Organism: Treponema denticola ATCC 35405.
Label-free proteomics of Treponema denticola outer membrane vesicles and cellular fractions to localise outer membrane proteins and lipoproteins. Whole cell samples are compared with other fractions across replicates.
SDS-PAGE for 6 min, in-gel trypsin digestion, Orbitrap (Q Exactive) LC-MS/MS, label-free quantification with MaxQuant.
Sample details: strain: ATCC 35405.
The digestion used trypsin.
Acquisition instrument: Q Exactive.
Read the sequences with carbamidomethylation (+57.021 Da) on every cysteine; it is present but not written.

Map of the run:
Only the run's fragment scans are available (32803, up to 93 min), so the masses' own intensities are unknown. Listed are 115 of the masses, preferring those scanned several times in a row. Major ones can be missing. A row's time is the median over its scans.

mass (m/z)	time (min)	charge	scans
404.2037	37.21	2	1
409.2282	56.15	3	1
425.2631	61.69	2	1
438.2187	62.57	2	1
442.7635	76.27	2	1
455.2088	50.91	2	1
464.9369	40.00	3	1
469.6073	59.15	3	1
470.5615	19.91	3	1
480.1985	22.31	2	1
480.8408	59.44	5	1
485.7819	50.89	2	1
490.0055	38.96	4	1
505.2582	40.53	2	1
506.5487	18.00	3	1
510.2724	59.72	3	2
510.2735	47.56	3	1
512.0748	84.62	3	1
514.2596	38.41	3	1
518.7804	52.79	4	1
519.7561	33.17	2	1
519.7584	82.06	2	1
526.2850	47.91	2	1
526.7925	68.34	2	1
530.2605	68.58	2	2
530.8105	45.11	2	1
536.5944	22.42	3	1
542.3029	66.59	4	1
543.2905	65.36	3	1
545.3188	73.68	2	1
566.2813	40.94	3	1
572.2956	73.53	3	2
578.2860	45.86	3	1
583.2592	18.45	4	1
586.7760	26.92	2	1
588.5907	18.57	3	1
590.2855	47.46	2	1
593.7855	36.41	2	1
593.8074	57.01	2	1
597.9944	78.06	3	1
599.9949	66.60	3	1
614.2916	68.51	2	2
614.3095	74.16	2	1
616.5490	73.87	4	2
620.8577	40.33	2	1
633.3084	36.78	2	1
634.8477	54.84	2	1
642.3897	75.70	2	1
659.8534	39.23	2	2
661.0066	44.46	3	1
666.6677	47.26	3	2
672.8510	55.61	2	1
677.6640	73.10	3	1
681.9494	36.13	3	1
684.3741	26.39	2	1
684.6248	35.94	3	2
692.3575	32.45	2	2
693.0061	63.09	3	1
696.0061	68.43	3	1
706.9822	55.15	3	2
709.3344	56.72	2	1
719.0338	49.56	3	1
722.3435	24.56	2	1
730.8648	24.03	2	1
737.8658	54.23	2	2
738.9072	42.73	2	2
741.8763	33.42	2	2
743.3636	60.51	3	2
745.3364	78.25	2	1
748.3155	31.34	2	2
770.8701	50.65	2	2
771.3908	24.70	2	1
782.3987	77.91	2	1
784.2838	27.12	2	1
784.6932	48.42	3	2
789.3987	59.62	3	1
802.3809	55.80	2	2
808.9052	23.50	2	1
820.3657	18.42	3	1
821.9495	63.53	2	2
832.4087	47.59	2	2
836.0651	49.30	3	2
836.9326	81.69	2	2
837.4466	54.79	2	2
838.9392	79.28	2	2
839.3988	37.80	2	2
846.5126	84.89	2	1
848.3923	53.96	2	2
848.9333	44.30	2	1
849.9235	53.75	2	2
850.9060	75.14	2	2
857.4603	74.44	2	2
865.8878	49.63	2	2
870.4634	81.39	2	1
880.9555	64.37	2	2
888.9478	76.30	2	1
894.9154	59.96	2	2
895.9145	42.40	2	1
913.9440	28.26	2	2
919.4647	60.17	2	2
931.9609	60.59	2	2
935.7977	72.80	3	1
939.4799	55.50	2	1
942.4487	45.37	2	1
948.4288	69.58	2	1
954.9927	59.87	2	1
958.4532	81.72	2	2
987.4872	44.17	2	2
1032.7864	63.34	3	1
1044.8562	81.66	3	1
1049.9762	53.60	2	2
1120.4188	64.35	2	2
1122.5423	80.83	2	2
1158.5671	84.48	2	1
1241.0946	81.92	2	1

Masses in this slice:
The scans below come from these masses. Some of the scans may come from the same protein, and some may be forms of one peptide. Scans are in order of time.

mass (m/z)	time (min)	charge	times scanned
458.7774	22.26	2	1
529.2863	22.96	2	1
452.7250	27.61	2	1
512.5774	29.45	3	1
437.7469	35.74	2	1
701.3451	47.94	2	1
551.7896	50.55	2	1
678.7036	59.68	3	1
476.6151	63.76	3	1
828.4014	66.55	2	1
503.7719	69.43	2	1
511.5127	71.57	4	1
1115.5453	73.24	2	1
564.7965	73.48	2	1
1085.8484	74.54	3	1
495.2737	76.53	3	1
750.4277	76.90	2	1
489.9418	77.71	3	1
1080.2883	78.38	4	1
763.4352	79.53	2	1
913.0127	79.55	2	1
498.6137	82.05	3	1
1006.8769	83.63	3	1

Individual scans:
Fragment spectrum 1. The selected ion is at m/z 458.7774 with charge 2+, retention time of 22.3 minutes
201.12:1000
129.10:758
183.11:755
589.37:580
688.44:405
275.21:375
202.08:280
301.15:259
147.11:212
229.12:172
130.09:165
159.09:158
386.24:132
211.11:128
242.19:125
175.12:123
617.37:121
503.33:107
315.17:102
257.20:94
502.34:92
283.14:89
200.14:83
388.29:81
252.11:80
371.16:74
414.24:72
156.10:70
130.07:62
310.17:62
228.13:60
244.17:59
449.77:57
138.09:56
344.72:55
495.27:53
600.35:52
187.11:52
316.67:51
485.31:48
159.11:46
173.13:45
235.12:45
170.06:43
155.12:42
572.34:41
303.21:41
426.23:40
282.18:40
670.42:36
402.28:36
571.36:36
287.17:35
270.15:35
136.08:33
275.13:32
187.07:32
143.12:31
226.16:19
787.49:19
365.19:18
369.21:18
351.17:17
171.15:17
Shortlist:
1) EVVSNIKK - 0.99
Fragment assignments: y1 +K = 147.11; y2 +K = 275.21; y3 +I = 388.29; y4 +N = 502.34; y5 +S = 589.37; y6 +V = 688.44; y6++ = 344.72; b2 +EV = 229.12; y1-H2O = 129.10; y1-NH3 = 130.09; y2-H2O = 257.20; y4-NH3 = 485.31; y5-H2O = 571.36; y5-NH3 = 572.34; y6-H2O = 670.42; b2-H2O = 211.11; b3-H2O = 310.17; a2 = 201.12; parent-H2O++ = 449.77; internal VS-CO = 159.11; internal VS = 187.11; internal NI-CO = 200.14; internal SN = 202.08; internal NI = 228.13; internal IK = 242.19; internal VSN-H2O = 283.14; internal VSN = 301.15; internal SNI = 315.17; internal VSNI = 414.24

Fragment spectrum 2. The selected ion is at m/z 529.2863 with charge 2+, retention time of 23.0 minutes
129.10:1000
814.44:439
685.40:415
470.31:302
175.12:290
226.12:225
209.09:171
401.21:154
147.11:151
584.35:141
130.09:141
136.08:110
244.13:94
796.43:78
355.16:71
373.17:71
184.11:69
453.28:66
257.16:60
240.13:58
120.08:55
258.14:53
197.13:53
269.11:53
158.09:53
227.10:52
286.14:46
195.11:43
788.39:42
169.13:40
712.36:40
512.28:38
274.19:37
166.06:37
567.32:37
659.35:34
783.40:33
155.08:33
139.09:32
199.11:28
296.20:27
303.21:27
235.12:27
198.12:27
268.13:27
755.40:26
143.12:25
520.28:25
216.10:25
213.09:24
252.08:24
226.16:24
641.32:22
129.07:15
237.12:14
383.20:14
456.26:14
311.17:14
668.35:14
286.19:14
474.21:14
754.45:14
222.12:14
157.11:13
Shortlist:
1) DKETNPVVR - 0.99
Fragment assignments: y1 +R = 175.12; y2 +V = 274.19; y4 +PV = 470.31; y5 +N = 584.35; y6 +T = 685.40; y7 +E = 814.44; b2 +DK = 244.13; b3 +E = 373.17; b4 +T = 474.21; y1-H2O = 157.11; y1-NH3 = 158.09; y2-NH3 = 257.16; y4-NH3 = 453.28; y5-NH3 = 567.32; y7-H2O = 796.43; b2-H2O = 226.12; b2-NH3 = 227.10; b3-H2O = 355.16; parent-H2O++ = 520.28; internal PV-CO = 169.13; internal PV = 197.13; internal TN = 216.10; internal KE-H2O = 240.13; internal KE = 258.14; internal PVV = 296.20; internal NPV = 311.17

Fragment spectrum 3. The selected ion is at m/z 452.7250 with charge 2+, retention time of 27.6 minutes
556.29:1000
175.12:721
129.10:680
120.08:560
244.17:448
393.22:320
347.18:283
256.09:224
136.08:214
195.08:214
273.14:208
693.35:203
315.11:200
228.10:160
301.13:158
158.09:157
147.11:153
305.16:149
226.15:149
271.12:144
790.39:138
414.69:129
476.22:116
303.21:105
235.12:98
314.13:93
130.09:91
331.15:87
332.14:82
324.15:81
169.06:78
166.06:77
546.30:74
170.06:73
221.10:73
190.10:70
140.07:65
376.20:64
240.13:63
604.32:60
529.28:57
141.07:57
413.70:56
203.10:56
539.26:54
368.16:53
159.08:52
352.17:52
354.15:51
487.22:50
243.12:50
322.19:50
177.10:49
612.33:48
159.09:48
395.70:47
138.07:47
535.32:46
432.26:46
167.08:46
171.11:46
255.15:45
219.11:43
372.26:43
Shortlist:
1) NPHYAFR - 0.99
Fragment assignments: y1 +R = 175.12; y2 +F = 322.19; y3 +A = 393.22; y4 +Y = 556.29; y5 +H = 693.35; y5++ = 347.18; y6++ +P = 395.70; y1-NH3 = 158.09; y2-NH3 = 305.16; y3-NH3 = 376.20; y4-NH3 = 539.26; b2-NH3 = 195.08; b3-H2O = 331.15; b3-NH3 = 332.14; internal AF = 219.11; internal PH = 235.12; internal HY-CO = 273.14; internal HY = 301.13; imm(F) = 120.08; imm(Y) = 136.08

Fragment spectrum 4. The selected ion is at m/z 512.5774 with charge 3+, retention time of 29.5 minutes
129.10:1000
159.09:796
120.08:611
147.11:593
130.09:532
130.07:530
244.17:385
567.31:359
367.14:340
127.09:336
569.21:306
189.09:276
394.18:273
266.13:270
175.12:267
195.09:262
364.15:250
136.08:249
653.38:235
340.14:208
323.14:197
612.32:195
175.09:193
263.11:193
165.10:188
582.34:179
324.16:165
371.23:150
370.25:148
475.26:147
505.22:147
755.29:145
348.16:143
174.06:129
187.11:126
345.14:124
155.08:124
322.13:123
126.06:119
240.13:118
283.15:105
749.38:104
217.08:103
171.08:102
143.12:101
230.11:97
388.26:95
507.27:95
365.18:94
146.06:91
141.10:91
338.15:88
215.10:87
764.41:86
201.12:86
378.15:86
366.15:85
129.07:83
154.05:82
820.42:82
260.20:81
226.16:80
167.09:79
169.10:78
Shortlist:
1) AMHGGDWQAGHQLK - 0.99
Fragment assignments: y1 +K = 147.11; y2 +L = 260.20; y3 +Q = 388.26; y5 +GH = 582.34; y6 +A = 653.38; b3 +AMH = 340.14; b6 +GGD = 569.21; b7 +W = 755.29; b7++ = 378.15; y1-H2O = 129.10; y1-NH3 = 130.09; y3-H2O = 370.25; y3-NH3 = 371.23; y7-NH3 = 764.41; b3-H2O = 322.13; a2 = 175.09; internal AGH = 266.13; internal GHQ = 323.14; internal HGGD = 367.14; internal QAGH = 394.18; imm(W) = 159.09

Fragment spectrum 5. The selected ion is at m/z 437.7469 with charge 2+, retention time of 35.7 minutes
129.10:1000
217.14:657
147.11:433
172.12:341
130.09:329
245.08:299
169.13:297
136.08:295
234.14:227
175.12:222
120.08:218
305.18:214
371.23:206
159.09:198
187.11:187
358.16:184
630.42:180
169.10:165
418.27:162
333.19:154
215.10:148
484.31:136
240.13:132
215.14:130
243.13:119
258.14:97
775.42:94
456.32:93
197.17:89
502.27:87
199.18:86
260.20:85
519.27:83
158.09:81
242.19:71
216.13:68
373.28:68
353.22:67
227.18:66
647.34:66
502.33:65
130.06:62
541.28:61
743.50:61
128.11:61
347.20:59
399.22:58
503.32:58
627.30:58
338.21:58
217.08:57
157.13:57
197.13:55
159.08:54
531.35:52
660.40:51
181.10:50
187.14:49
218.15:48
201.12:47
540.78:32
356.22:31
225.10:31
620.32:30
Shortlist:
1) VDEILASK - 0.99
Fragment assignments: y1 +K = 147.11; y2 +S = 234.14; y3 +A = 305.18; y4 +L = 418.27; y5 +I = 531.35; y6 +E = 660.40; y7 +D = 775.42; b2 +VD = 215.10; y1-H2O = 129.10; y1-NH3 = 130.09; y2-H2O = 216.13; y4-NH3++ = 201.12; a2 = 187.11; internal EIL-H2O = 338.21; internal EIL = 356.22; internal DEI = 358.16

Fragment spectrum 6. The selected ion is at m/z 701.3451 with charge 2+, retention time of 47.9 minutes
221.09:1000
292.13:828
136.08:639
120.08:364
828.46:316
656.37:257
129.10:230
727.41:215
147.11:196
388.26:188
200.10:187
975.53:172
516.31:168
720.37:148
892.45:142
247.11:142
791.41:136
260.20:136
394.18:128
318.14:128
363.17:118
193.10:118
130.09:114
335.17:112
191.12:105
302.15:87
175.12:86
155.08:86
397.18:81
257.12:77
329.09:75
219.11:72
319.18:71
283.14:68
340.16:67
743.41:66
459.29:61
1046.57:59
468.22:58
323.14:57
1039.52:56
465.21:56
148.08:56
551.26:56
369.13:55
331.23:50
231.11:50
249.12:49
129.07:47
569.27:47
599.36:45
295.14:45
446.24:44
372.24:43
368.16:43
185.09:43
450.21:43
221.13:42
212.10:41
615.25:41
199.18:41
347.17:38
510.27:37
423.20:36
Shortlist:
1) YGAAFTAGM[+15.9949]GAGAIK - 0.99
Fragment assignments: y1 +K = 147.11; y2 +I = 260.20; y3 +A = 331.23; y4 +G = 388.26; y5 +A = 459.29; y6 +G = 516.31; y8 +GM[+15.9949] = 720.37; y9 +A = 791.41; y10 +T = 892.45; y11 +F = 1039.52; b2 +YG = 221.09; b3 +A = 292.13; b4 +A = 363.17; y1-H2O = 129.10; y1-NH3 = 130.09; y8-CH4SO = 656.37; y9-CH4SO = 727.41; y10-CH4SO = 828.46; y11-CH4SO = 975.53; y12-CH4SO = 1046.57; a2 = 193.10; a4 = 335.17; internal GA = 129.07; internal AF-CO = 191.12; internal GAA = 200.10; internal AF = 219.11; internal FT-CO = 221.13; internal FT-H2O = 231.11; internal FT = 249.12; internal GAGA = 257.12; internal GAAF = 347.17; imm(F) = 120.08; imm(Y) = 136.08

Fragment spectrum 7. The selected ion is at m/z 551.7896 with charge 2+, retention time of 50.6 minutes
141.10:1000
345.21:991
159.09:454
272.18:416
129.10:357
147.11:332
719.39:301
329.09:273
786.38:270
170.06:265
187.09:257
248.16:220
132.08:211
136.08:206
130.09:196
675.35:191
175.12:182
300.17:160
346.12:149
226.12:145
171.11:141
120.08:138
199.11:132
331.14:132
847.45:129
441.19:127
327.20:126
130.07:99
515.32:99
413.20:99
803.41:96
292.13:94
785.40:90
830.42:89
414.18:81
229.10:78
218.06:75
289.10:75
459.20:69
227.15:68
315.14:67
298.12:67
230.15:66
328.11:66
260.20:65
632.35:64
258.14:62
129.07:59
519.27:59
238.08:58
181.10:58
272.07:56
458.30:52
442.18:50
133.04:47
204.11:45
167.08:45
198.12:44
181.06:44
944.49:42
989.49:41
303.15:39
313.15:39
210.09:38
Shortlist:
1) LWQCGLPTK - 0.99
Fragment assignments: y1 +K = 147.11; y2 +T = 248.16; y3 +P = 345.21; y4 +L = 458.30; y5 +G = 515.32; y6 +C = 675.35; y7 +Q = 803.41; y8 +W = 989.49; b2 +LW = 300.17; y1-H2O = 129.10; y1-NH3 = 130.09; y2-H2O = 230.15; y3-H2O = 327.20; y7-H2O = 785.40; y7-NH3 = 786.38; a2 = 272.18; internal CGL = 331.14; internal QCG = 346.12; internal QCGL = 459.20; imm(C(cam)) = 133.04; imm(W) = 159.09

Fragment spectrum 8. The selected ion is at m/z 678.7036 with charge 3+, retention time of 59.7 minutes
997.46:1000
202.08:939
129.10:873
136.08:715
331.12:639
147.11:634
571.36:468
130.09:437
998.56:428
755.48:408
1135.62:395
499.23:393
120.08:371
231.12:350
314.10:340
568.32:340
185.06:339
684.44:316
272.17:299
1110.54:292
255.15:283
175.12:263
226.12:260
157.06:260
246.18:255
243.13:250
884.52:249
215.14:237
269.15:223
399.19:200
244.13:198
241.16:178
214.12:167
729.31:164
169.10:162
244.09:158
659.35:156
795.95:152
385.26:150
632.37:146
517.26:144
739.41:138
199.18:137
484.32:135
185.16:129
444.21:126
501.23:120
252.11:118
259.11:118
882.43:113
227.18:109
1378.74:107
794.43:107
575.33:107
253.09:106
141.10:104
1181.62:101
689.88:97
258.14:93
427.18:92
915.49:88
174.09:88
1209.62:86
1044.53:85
Shortlist:
1) SNELLVDKHNEALSVLPR - 0.99
Fragment assignments: y1 +R = 175.12; y2 +P = 272.17; y3 +L = 385.26; y4 +V = 484.32; y5 +S = 571.36; y6 +L = 684.44; y7 +A = 755.48; y8 +E = 884.52; y9 +N = 998.56; y10 +H = 1135.62; y10++ = 568.32; y11++ +K = 632.37; y12 +D = 1378.74; y12++ = 689.88; y13++ +V = 739.41; y14++ +L = 795.95; b2 +SN = 202.08; b3 +E = 331.12; b4 +L = 444.21; y2-NH3 = 255.15; b2-NH3 = 185.06; b3-NH3 = 314.10; b4-NH3 = 427.18; a2 = 174.09; internal LL-CO = 199.18; internal EL-CO = 215.14; internal LL = 227.18; internal EL = 243.13; internal NE = 244.09; internal DK = 244.13; internal HN = 252.11

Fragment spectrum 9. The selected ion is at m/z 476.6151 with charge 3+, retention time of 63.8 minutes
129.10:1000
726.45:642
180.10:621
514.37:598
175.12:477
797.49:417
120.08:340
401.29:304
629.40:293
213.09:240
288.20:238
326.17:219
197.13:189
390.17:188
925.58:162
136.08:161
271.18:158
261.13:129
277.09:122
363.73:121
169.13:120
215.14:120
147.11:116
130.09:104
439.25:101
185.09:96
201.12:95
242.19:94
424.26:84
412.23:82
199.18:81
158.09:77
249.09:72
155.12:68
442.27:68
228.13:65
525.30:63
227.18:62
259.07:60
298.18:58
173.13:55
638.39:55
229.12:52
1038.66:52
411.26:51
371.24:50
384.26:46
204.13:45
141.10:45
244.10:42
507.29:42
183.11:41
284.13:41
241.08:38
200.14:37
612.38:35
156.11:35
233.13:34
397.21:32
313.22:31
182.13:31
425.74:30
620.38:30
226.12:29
Shortlist:
1) LM[+15.9949]ELKAPDIIIR - 0.99
Fragment assignments: y1 +R = 175.12; y2 +I = 288.20; y3 +I = 401.29; y4 +I = 514.37; y5 +D = 629.40; y6 +P = 726.45; y6++ = 363.73; y7 +A = 797.49; y8 +K = 925.58; y9 +L = 1038.66; b2 +LM[+15.9949] = 261.13; b3 +E = 390.17; y1-NH3 = 158.09; y2-NH3 = 271.18; y3-NH3 = 384.26; y5-NH3 = 612.38; b2-CH4SO = 197.13; b3-CH4SO = 326.17; b4-CH4SO = 439.25; b6-CH4SO = 638.39; a2 = 233.13; internal PD-CO = 185.09; internal II-CO = 199.18; internal KA = 200.14; internal DI-CO = 201.12; internal PD = 213.09; internal II = 227.18; internal DI = 229.12; internal LK = 242.19; internal M[+15.9949]E-CO = 249.09; internal M[+15.9949]E-H2O = 259.07; internal M[+15.9949]E = 277.09; internal APD = 284.13; internal LKA = 313.22; internal APDI = 397.21; internal ELKA = 442.27

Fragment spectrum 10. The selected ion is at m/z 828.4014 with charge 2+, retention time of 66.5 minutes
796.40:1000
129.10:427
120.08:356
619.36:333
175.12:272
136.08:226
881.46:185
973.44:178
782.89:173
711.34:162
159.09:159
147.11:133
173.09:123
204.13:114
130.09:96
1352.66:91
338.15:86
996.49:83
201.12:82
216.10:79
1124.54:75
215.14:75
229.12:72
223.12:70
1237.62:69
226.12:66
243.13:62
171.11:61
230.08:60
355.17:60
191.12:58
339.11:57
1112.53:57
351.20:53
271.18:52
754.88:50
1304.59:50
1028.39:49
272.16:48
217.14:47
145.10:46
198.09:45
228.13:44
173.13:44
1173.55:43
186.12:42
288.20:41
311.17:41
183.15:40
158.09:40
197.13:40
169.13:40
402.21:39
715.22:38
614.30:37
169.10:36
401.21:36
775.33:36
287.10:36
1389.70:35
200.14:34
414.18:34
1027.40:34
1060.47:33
Shortlist:
1) M[+15.9949]RDIQDFDSLMIR - 0.99
Fragment assignments: y1 +R = 175.12; y2 +I = 288.20; y5 +SLM = 619.36; y7 +FD = 881.46; y8 +D = 996.49; y9 +Q = 1124.54; y10 +I = 1237.62; y11 +D = 1352.66; y12++ +R = 754.88; b6 = 775.33; y1-NH3 = 158.09; y2-NH3 = 271.18; b3-CH4SO = 355.17; b6-CH4SO = 711.34; b8-CH4SO = 973.44; b9-CH4SO = 1060.47; b10-CH4SO = 1173.55; b11-CH4SO = 1304.59; parent-CH4SO++ = 796.40; imm(F) = 120.08

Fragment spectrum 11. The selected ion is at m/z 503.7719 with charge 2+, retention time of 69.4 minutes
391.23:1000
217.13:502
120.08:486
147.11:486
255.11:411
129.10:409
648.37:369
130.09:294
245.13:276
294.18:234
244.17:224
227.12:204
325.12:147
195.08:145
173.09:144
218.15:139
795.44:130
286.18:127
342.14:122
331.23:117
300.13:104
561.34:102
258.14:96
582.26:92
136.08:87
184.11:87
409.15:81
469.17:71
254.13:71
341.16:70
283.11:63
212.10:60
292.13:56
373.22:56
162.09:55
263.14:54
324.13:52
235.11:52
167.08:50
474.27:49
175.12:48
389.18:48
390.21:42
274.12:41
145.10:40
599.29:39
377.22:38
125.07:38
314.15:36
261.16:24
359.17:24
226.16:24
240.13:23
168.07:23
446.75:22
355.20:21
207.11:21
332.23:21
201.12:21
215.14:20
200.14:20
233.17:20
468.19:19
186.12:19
Shortlist:
1) NPFSGLPFK - 0.99
Fragment assignments: y1 +K = 147.11; y2 +F = 294.18; y3 +P = 391.23; y5 +GL = 561.34; y6 +S = 648.37; y7 +F = 795.44; y8++ +P = 446.75; b2 +NP = 212.10; b3 +F = 359.17; y1-H2O = 129.10; y1-NH3 = 130.09; y3-H2O = 373.22; b2-NH3 = 195.08; b3-H2O = 341.16; b3-NH3 = 342.14; b6-NH3 = 599.29; a2 = 184.11; internal FS-CO = 207.11; internal PF-CO = 217.13; internal FS = 235.11; internal SGL-H2O = 240.13; internal PF = 245.13; internal SGL = 258.14; internal FSG-H2O = 274.12; internal FSG = 292.13; internal SGLP = 355.20; internal PFSG = 389.18; imm(F) = 120.08

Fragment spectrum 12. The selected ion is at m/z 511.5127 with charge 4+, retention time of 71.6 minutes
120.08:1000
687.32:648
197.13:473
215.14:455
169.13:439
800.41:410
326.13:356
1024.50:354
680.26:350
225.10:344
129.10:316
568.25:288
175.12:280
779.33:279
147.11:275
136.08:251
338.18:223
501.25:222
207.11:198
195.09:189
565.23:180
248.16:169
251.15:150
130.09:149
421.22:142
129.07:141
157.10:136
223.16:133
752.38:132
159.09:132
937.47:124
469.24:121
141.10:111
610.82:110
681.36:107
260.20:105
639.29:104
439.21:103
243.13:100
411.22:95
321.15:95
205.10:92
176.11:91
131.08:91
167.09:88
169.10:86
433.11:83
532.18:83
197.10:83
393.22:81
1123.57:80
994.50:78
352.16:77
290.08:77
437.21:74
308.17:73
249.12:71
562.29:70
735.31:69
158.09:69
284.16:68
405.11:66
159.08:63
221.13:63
Shortlist:
1) MGHIELAAPVSHIWYYR - 0.99
Fragment assignments: y1 +R = 175.12; y2 +Y = 338.18; y3 +Y = 501.25; y4 +W = 687.32; y5 +I = 800.41; y6 +H = 937.47; y6++ = 469.24; y7 +S = 1024.50; y8 +V = 1123.57; y8++ = 562.29; y9++ +P = 610.82; b3 +MGH = 326.13; b4 +I = 439.21; b5 +E = 568.25; b7 +LA = 752.38; y1-NH3 = 158.09; y2-NH3 = 321.15; a4 = 411.22; internal PVS = 284.16; internal GHI = 308.17; internal PVSH = 421.22; imm(Y) = 136.08; imm(W) = 159.09

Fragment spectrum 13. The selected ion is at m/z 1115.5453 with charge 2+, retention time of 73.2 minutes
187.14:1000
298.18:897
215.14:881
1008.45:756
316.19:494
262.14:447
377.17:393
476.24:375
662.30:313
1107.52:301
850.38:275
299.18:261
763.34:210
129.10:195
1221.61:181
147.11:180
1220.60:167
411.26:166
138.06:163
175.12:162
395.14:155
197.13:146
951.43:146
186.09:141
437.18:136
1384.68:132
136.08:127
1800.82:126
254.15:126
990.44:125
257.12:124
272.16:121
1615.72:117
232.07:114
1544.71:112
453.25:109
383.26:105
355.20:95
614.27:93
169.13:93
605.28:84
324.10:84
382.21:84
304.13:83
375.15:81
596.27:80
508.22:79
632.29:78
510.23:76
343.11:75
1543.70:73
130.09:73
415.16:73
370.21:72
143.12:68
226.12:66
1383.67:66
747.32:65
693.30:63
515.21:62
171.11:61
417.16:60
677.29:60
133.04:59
Shortlist:
1) TLTIGQACYLVGTSTGEVDDK as its M+2 isotope - 0.98
Fragment assignments: y1 +K = 147.11; y2 +D = 262.14; y3 +D = 377.17; y4 +V = 476.24; y5 +E = 605.28; y6 +G = 662.30; y7 +T = 763.34; y8 +S = 850.38; y9 +T = 951.43; y10 +G = 1008.45; y11 +V = 1107.52; y12 +L = 1220.60; y13 +Y = 1383.67; y14 +C = 1543.70; b2 +TL = 215.14; b3 +T = 316.19; y1-H2O = 129.10; y1-NH3 = 130.09; y10-H2O = 990.44; b2-H2O = 197.13; b3-H2O = 298.18; b4-H2O = 411.26; a2 = 187.14; internal IG-CO = 143.12; internal IG = 171.11; internal GQ = 186.09; internal AC = 232.07; internal TIG-H2O = 254.15; internal GQA = 257.12; internal TIG = 272.16; internal CY = 324.10; internal IGQA = 370.21; internal STGE = 375.15; internal ACY = 395.14; internal GQAC = 417.16; internal CYL = 437.18; internal ACYL = 508.22; imm(C(cam)) = 133.04; imm(Y) = 136.08; y12 13C = 1221.61; y14 13C = 1544.71

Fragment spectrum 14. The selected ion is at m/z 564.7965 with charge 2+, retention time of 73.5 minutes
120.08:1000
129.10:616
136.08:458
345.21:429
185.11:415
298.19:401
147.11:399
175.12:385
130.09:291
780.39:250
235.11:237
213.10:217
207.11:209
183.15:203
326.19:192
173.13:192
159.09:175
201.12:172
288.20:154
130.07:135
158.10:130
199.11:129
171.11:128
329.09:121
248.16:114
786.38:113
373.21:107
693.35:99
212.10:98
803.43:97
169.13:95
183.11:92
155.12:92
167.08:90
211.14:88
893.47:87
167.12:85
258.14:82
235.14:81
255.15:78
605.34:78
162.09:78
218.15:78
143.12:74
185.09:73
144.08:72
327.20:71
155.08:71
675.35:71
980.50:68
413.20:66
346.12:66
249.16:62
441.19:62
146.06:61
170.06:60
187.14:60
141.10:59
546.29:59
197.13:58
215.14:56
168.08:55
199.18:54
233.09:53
Against scan 7, this peptide measures about 26.01 Da heavier. The peaks in common include that scan's y1, y2, y3 and y6. Moved by the same mass: that scan's b2 to 326.19.
Shortlist:
1) [+26.0157]-LWQCGLPTK - 0.90
Fragment assignments: y1 +K = 147.11; y2 +T = 248.16; y3 +P = 345.21; y6 +CGL = 675.35; b2 +[+26.0157]-LW = 326.19; y1-H2O = 129.10; y1-NH3 = 130.09; y3-H2O = 327.20; y5-H2O++ = 249.16; y7-NH3 = 786.38; a2 = 298.19; internal QCG = 346.12; imm(W) = 159.09

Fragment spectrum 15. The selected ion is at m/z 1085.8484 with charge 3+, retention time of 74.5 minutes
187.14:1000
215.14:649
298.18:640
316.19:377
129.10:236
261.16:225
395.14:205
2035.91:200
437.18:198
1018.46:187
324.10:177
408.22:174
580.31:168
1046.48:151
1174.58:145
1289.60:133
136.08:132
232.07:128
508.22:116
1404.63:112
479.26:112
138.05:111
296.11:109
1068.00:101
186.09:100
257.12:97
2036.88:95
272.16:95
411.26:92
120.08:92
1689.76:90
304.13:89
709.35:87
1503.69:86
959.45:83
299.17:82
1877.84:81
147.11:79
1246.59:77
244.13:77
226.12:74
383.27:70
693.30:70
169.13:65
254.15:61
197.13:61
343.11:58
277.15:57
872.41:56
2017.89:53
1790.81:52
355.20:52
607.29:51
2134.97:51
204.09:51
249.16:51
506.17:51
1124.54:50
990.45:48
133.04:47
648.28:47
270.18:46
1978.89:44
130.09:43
Shortlist:
1) TLTIGQACYLVGTSTGEVDDKSSYETAFNK - 0.99
Fragment assignments: y1 +K = 147.11; y2 +N = 261.16; y3 +F = 408.22; y4 +A = 479.26; y5 +T = 580.31; y6 +E = 709.35; y7 +Y = 872.41; y8 +S = 959.45; y9 +S = 1046.48; y10 +K = 1174.58; y11 +D = 1289.60; y12 +D = 1404.63; y13 +V = 1503.69; y15 +GE = 1689.76; y16 +T = 1790.81; y17 +S = 1877.84; y18 +T = 1978.89; y19 +G = 2035.91; y19++ = 1018.46; y20 +V = 2134.97; y20++ = 1068.00; y21++ +L = 1124.54; b2 +TL = 215.14; b3 +T = 316.19; y1-H2O = 129.10; y1-NH3 = 130.09; y2-NH3 = 244.13; y19-H2O = 2017.89; b2-H2O = 197.13; b3-H2O = 298.18; b4-H2O = 411.26; a2 = 187.14; internal GQ = 186.09; internal AC = 232.07; internal YL-CO = 249.16; internal TIG-H2O = 254.15; internal GQA = 257.12; internal LVG = 270.18; internal TIG = 272.16; internal YL = 277.15; internal CY-CO = 296.11; internal IGQ = 299.17; internal CY = 324.10; internal ACY = 395.14; internal CYL = 437.18; internal ACYL = 508.22; imm(F) = 120.08; imm(C(cam)) = 133.04; imm(Y) = 136.08

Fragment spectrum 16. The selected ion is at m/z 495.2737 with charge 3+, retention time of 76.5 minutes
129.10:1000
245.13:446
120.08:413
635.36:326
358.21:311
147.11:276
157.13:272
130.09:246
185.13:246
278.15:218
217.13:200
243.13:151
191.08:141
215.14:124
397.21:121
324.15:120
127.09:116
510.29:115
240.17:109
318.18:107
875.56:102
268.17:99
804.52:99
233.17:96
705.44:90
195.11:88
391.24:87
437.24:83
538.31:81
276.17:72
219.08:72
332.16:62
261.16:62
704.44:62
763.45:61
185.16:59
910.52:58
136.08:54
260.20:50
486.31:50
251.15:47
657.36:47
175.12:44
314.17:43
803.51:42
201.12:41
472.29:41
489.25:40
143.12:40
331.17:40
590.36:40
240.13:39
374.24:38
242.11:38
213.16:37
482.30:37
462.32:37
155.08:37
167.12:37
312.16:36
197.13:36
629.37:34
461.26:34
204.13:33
Shortlist:
1) M[+15.9949]ALELFKPFIMK - 0.99
Fragment assignments: y1 +K = 147.11; y2 +M = 278.15; y3 +I = 391.24; y4 +F = 538.31; y5 +P = 635.36; y5++ = 318.18; y6 +K = 763.45; y7 +F = 910.52; b2 +M[+15.9949]A = 219.08; b3 +L = 332.16; y1-H2O = 129.10; y1-NH3 = 130.09; b2-CH4SO = 155.08; b3-CH4SO = 268.17; b4-CH4SO = 397.21; b5-CH4SO = 510.29; b6-CH4SO = 657.36; a2 = 191.08; internal ALE = 314.17; internal PFI = 358.21; internal LFKP = 486.31; internal PFIM = 489.25; imm(F) = 120.08

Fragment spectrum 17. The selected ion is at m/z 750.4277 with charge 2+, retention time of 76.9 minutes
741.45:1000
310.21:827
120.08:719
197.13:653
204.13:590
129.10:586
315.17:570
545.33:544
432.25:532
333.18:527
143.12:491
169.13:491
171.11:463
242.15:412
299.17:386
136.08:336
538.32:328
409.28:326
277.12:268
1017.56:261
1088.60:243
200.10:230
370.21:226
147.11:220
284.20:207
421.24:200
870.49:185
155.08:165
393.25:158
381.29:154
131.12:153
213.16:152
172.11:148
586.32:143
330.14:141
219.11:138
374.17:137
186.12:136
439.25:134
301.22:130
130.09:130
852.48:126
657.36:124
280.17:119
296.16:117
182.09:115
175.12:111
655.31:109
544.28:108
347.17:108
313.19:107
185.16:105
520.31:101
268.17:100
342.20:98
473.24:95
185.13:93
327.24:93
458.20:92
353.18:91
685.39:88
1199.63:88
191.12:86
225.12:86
Shortlist:
1) LGIQAFEPVLVEGK - 0.99
Fragment assignments: y1 +K = 147.11; y2 +G = 204.13; y3 +E = 333.18; y4 +V = 432.25; y5 +L = 545.33; y7 +PV = 741.45; y8 +E = 870.49; y9 +F = 1017.56; y10 +A = 1088.60; b2 +LG = 171.11; b3 +I = 284.20; y1-H2O = 129.10; y1-NH3 = 130.09; y2-H2O = 186.12; y3-H2O = 315.17; y8-H2O = 852.48; y11-NH3 = 1199.63; a2 = 143.12; internal PV-CO = 169.13; internal QA-CO = 172.11; internal VL-CO = 185.16; internal AF-CO = 191.12; internal PV = 197.13; internal QA = 200.10; internal VL = 213.16; internal AF = 219.11; internal IQ = 242.15; internal FE = 277.12; internal GIQ = 299.17; internal PVL = 310.21; internal IQA = 313.19; internal LVE = 342.20; internal QAF = 347.17; internal GIQA = 370.21; internal FEP = 374.17; internal PVLV = 409.28; internal EPVL = 439.25; internal FEPV = 473.24; internal PVLVE = 538.32; imm(F) = 120.08

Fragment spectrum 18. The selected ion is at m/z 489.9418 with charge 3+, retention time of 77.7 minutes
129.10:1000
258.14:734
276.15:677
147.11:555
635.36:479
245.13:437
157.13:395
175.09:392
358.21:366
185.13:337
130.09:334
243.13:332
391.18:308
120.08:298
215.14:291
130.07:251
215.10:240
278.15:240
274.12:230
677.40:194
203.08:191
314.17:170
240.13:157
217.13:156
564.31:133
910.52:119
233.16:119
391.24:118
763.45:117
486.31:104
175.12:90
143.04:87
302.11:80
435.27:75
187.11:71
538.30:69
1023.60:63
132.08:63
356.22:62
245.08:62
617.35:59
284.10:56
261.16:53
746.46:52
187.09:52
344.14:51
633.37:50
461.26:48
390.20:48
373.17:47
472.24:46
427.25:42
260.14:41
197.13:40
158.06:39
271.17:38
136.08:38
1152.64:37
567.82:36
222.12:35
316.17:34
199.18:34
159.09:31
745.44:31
Against scan 16, this peptide measures about 16.00 Da lighter. Recurring here: scan 16's y1, y2, y3, y4, y5, y6 and y7. Shifted by that mass: that scan's b2 to 203.08, b3 to 316.17.
Shortlist:
1) MALELFKPFIMK - 0.99
Fragment assignments: y1 +K = 147.11; y2 +M = 278.15; y3 +I = 391.24; y4 +F = 538.30; y5 +P = 635.36; y6 +K = 763.45; y7 +F = 910.52; y8 +L = 1023.60; y9 +E = 1152.64; y10++ +L = 633.37; b2 +MA = 203.08; b3 +L = 316.17; y1-H2O = 129.10; y1-NH3 = 130.09; y2-H2O = 260.14; y9-H2O++ = 567.82; a2 = 175.09; internal ALE = 314.17; internal LEL = 356.22; internal PFI = 358.21; internal ELF = 390.20; internal ALEL = 427.25; internal LFKP = 486.31; imm(F) = 120.08

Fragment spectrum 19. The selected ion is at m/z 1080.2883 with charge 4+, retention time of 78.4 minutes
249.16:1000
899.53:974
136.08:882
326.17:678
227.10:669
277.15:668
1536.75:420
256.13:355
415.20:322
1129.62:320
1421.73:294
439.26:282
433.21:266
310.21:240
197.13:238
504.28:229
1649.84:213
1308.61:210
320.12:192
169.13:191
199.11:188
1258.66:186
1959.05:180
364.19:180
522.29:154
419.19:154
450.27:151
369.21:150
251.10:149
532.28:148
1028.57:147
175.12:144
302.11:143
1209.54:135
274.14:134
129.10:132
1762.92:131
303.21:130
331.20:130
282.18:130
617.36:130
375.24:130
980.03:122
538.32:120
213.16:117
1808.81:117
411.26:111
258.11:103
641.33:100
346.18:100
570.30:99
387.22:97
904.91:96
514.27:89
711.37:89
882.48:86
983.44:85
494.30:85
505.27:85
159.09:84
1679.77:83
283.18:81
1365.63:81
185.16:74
Shortlist:
1) LYSSVPEVLMAAECHAVGWQEPVLIDYETEPGKIETVR as its M+2 isotope - 0.90
Fragment assignments: y1 +R = 175.12; y3 +TV = 375.24; y4 +E = 504.28; y5 +I = 617.36; y6+++ +K = 249.16; y8 +PG = 899.53; y8++ = 450.27; y9 +E = 1028.57; y10 +T = 1129.62; y11 +E = 1258.66; y12 +Y = 1421.73; y13 +D = 1536.75; y14 +I = 1649.84; y15 +L = 1762.92; y17 +PV = 1959.05; y17++ = 980.03; b2 +LY = 277.15; b3 +S = 364.19; b3-H2O = 346.18; b4-H2O = 433.21; b5-H2O = 532.28; internal VP-CO = 169.13; internal VL-CO = 185.16; internal VP = 197.13; internal PE-CO = 199.11; internal VL = 213.16; internal PE = 227.10; internal YS = 251.10; internal SSV-H2O = 256.13; internal QE = 258.11; internal SSV = 274.14; internal PGK = 283.18; internal PVL = 310.21; internal VPE = 326.17; internal PEVL = 439.26; internal PVLID = 538.32; internal PEVLM = 570.30; internal PEVLMA = 641.33; imm(Y) = 136.08; imm(W) = 159.09

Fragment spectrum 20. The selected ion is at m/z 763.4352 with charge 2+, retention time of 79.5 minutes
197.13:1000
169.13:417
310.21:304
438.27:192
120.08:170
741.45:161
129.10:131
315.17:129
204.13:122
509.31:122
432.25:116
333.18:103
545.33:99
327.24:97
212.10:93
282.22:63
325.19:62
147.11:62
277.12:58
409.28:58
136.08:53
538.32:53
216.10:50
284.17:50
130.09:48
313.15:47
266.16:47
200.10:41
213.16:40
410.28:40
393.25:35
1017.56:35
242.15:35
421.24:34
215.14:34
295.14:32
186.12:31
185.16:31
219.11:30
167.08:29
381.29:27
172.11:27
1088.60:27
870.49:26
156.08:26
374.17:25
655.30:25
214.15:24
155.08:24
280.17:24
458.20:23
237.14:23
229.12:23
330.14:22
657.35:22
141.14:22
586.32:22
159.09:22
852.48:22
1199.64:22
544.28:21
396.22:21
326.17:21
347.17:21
Relative to scan 17, the neutral mass is about 26.02 Da heavier. The peaks in common include scan 17's y2, y3, y4, y5, y7, y8, y9 and y10. Shifted by that mass: that scan's b2 to 197.13, b3 to 310.21.
Shortlist:
1) [+26.0157]-LGIQAFEPVLVEGK - 0.90
Fragment assignments: y1 +K = 147.11; y2 +G = 204.13; y3 +E = 333.18; y4 +V = 432.25; y5 +L = 545.33; y7 +PV = 741.45; y8 +E = 870.49; y9 +F = 1017.56; y10 +A = 1088.60; b2 +[+26.0157]-LG = 197.13; b3 +I = 310.21; b4 +Q = 438.27; b5 +A = 509.31; y1-H2O = 129.10; y1-NH3 = 130.09; y2-H2O = 186.12; y3-H2O = 315.17; y8-H2O = 852.48; y11-NH3 = 1199.64; b4-NH3 = 421.24; a2 = 169.13; a3 = 282.22; a4 = 410.28; internal QA-CO = 172.11; internal VL-CO = 185.16; internal QA = 200.10; internal VL = 213.16; internal IQ-CO = 214.15; internal AF = 219.11; internal VE = 229.12; internal IQ = 242.15; internal FE = 277.12; internal QAF = 347.17; internal FEP = 374.17; internal PVLV = 409.28; internal PVLVE = 538.32; imm(F) = 120.08

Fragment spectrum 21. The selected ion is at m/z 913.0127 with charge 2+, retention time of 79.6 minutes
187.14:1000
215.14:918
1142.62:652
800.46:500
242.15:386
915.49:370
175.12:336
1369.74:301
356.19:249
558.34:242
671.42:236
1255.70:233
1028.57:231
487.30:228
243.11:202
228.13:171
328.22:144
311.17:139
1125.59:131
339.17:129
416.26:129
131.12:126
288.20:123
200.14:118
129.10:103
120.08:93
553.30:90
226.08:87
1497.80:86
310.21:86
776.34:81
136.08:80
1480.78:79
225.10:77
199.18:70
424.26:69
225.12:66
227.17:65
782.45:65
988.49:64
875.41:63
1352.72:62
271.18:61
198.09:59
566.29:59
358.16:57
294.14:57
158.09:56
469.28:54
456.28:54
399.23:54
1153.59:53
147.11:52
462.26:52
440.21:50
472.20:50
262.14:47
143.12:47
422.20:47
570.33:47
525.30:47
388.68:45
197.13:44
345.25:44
Shortlist:
1) TLLQNINLDELAAQLR - 0.99
Fragment assignments: y1 +R = 175.12; y2 +L = 288.20; y3 +Q = 416.26; y4 +A = 487.30; y5 +A = 558.34; y6 +L = 671.42; y7 +E = 800.46; y8 +D = 915.49; y9 +L = 1028.57; y10 +N = 1142.62; y11 +I = 1255.70; y12 +N = 1369.74; y13 +Q = 1497.80; b2 +TL = 215.14; b3 +L = 328.22; b4 +Q = 456.28; b5 +N = 570.33; y1-NH3 = 158.09; y2-NH3 = 271.18; y3-NH3 = 399.23; y7-H2O = 782.45; y10-NH3 = 1125.59; y12-NH3 = 1352.72; y13-NH3 = 1480.78; b2-H2O = 197.13; b3-H2O = 310.21; b5-NH3 = 553.30; a2 = 187.14; internal LL-CO = 199.18; internal NI-CO = 200.14; internal LL = 227.17; internal NI = 228.13; internal LQ = 242.15; internal QN = 243.11; internal LQN = 356.19; internal LDE = 358.16; internal LLQN = 469.28

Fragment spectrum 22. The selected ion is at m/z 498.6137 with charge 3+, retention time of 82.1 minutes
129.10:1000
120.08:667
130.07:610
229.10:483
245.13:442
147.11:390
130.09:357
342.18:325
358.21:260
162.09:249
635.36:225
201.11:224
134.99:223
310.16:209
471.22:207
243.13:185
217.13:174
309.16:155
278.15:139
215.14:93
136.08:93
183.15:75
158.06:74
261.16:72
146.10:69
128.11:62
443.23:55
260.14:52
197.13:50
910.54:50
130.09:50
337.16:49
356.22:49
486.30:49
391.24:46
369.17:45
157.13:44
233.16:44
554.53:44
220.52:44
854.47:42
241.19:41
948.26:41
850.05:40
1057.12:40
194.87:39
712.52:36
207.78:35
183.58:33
Against scan 18, the neutral mass is about 26.02 Da heavier. Recurring here: that scan's y1, y2, y3 and y5. Shifted by that mass: scan 18's b2 to 229.10, b3 to 342.18.
Shortlist:
1) [+26.0157]-MALELFKPFIMK - 0.90
Fragment assignments: y1 +K = 147.11; y2 +M = 278.15; y3 +I = 391.24; y5 +PF = 635.36; b1 +[+26.0157]-M = 158.06; b2 +A = 229.10; b3 +L = 342.18; b4 +E = 471.22; y1-H2O = 129.10; y1-NH3 = 130.09; y2-H2O = 260.14; a1 = 130.07; a2 = 201.11; a4 = 443.23; internal LE-CO = 215.14; internal PF-CO = 217.13; internal LF-CO = 233.16; internal LE = 243.13; internal PF = 245.13; internal LF = 261.16; internal LEL = 356.22; internal PFI = 358.21; internal LFKP = 486.30; imm(F) = 120.08

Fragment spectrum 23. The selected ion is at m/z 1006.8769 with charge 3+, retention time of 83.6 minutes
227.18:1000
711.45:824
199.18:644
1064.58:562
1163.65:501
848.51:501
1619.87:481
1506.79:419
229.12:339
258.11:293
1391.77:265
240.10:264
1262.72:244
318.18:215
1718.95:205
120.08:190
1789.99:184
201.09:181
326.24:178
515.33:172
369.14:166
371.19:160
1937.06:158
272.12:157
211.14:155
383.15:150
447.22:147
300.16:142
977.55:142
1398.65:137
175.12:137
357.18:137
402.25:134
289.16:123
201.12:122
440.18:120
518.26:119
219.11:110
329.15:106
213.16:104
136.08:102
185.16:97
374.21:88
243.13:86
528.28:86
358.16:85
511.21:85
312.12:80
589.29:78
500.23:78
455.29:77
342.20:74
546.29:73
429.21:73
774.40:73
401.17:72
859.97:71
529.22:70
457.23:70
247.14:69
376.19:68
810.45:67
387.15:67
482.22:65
Shortlist:
1) LLVEQEAAEVFAVLDEVVSEHPVLLNR - 0.99
Fragment assignments: y1 +R = 175.12; y2 +N = 289.16; y3 +L = 402.25; y4 +L = 515.33; y6 +PV = 711.45; y7 +H = 848.51; y8 +E = 977.55; y9 +S = 1064.58; y10 +V = 1163.65; y11 +V = 1262.72; y12 +E = 1391.77; y13 +D = 1506.79; y14 +L = 1619.87; y14++ = 810.45; y15 +V = 1718.95; y15++ = 859.97; y16 +A = 1789.99; y17 +F = 1937.06; b2 +LL = 227.18; b3 +V = 326.24; b4 +E = 455.29; a2 = 199.18; internal LV-CO = 185.16; internal EA = 201.09; internal VE-CO = 201.12; internal LV = 213.16; internal FA = 219.11; internal VE = 229.12; internal EQ-H2O = 240.10; internal VF = 247.14; internal EQ = 258.11; internal EAA = 272.12; internal AEV = 300.16; internal VFA = 318.18; internal QEA = 329.15; internal LVE = 342.20; internal VEQ = 357.18; internal LDE = 358.16; internal EQE-H2O = 369.14; internal AAEV = 371.19; internal EVF = 376.19; internal EQE = 387.15; internal EAAE = 401.17; internal AEVF = 447.22; internal VLDE = 457.23; imm(F) = 120.08

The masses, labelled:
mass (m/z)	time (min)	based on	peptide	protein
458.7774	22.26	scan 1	EVVSNIKK	rpoC
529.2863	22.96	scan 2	DKETNPVVR	Inner membrane protein (Q73MS1)
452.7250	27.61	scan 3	NPHYAFR	Uncharacterized protein (Q73N28)
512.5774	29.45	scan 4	AMHGGDWQAGHQLK	Inner membrane protein (Q73MS1)
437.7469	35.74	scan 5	VDEILASK	Uncharacterized protein (Q73N28)
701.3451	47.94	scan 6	YGAAFTAGM[+15.9949]GAGAIK	rpoC
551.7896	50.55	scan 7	LWQCGLPTK	rpoC
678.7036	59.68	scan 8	SNELLVDKHNEALSVLPR	Inner membrane protein (Q73MS1)
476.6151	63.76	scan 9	LM[+15.9949]ELKAPDIIIR	rpoC
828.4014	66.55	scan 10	M[+15.9949]RDIQDFDSLMIR	rpoC
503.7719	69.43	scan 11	NPFSGLPFK	Inner membrane protein (Q73MS1)
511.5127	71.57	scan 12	MGHIELAAPVSHIWYYR	rpoC
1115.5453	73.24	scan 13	TLTIGQACYLVGTSTGEVDDK as its M+2 isotope	Uncharacterized protein (Q73N28)
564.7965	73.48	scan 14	[+26.0157]-LWQCGLPTK	rpoC
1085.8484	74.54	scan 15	TLTIGQACYLVGTSTGEVDDKSSYETAFNK	Uncharacterized protein (Q73N28)
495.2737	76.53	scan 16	M[+15.9949]ALELFKPFIMK	rpoC
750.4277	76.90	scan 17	LGIQAFEPVLVEGK	rpoC
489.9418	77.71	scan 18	MALELFKPFIMK	rpoC
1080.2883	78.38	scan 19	LYSSVPEVLMAAECHAVGWQEPVLIDYETEPGKIETVR as its M+2 isotope	rpoC
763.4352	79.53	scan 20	[+26.0157]-LGIQAFEPVLVEGK	rpoC
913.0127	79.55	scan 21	TLLQNINLDELAAQLR	rpoC
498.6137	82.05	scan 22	[+26.0157]-MALELFKPFIMK	rpoC
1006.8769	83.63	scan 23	LLVEQEAAEVFAVLDEVVSEHPVLLNR	rpoC

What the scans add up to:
- Scans 1, 6, 7, 9, 10, 12, 14, 16, 17, 18, 19, 20, 21, 22 and 23: 11 peptides of DNA-directed RNA polymerase subunit beta' (rpoC, Q73JJ8). These scans cover residues 1-13, 92-108, 162-192, 271-282, 352-372, 378-385, 388-414, 421-434 and 516-553 of its 1424 residues.
- Scans 2, 4, 8 and 11: 4 peptides of Inner membrane protein (TDE_1436, Q73MS1). These scans cover residues 554-571, 640-648, 853-861 and 871-884 of its 916 residues.
- Scans 3, 5, 13 and 15: 4 peptides of Uncharacterized protein (TDE_1328, Q73N28). These scans cover residues 25-62 and 104-110 of its 146 residues.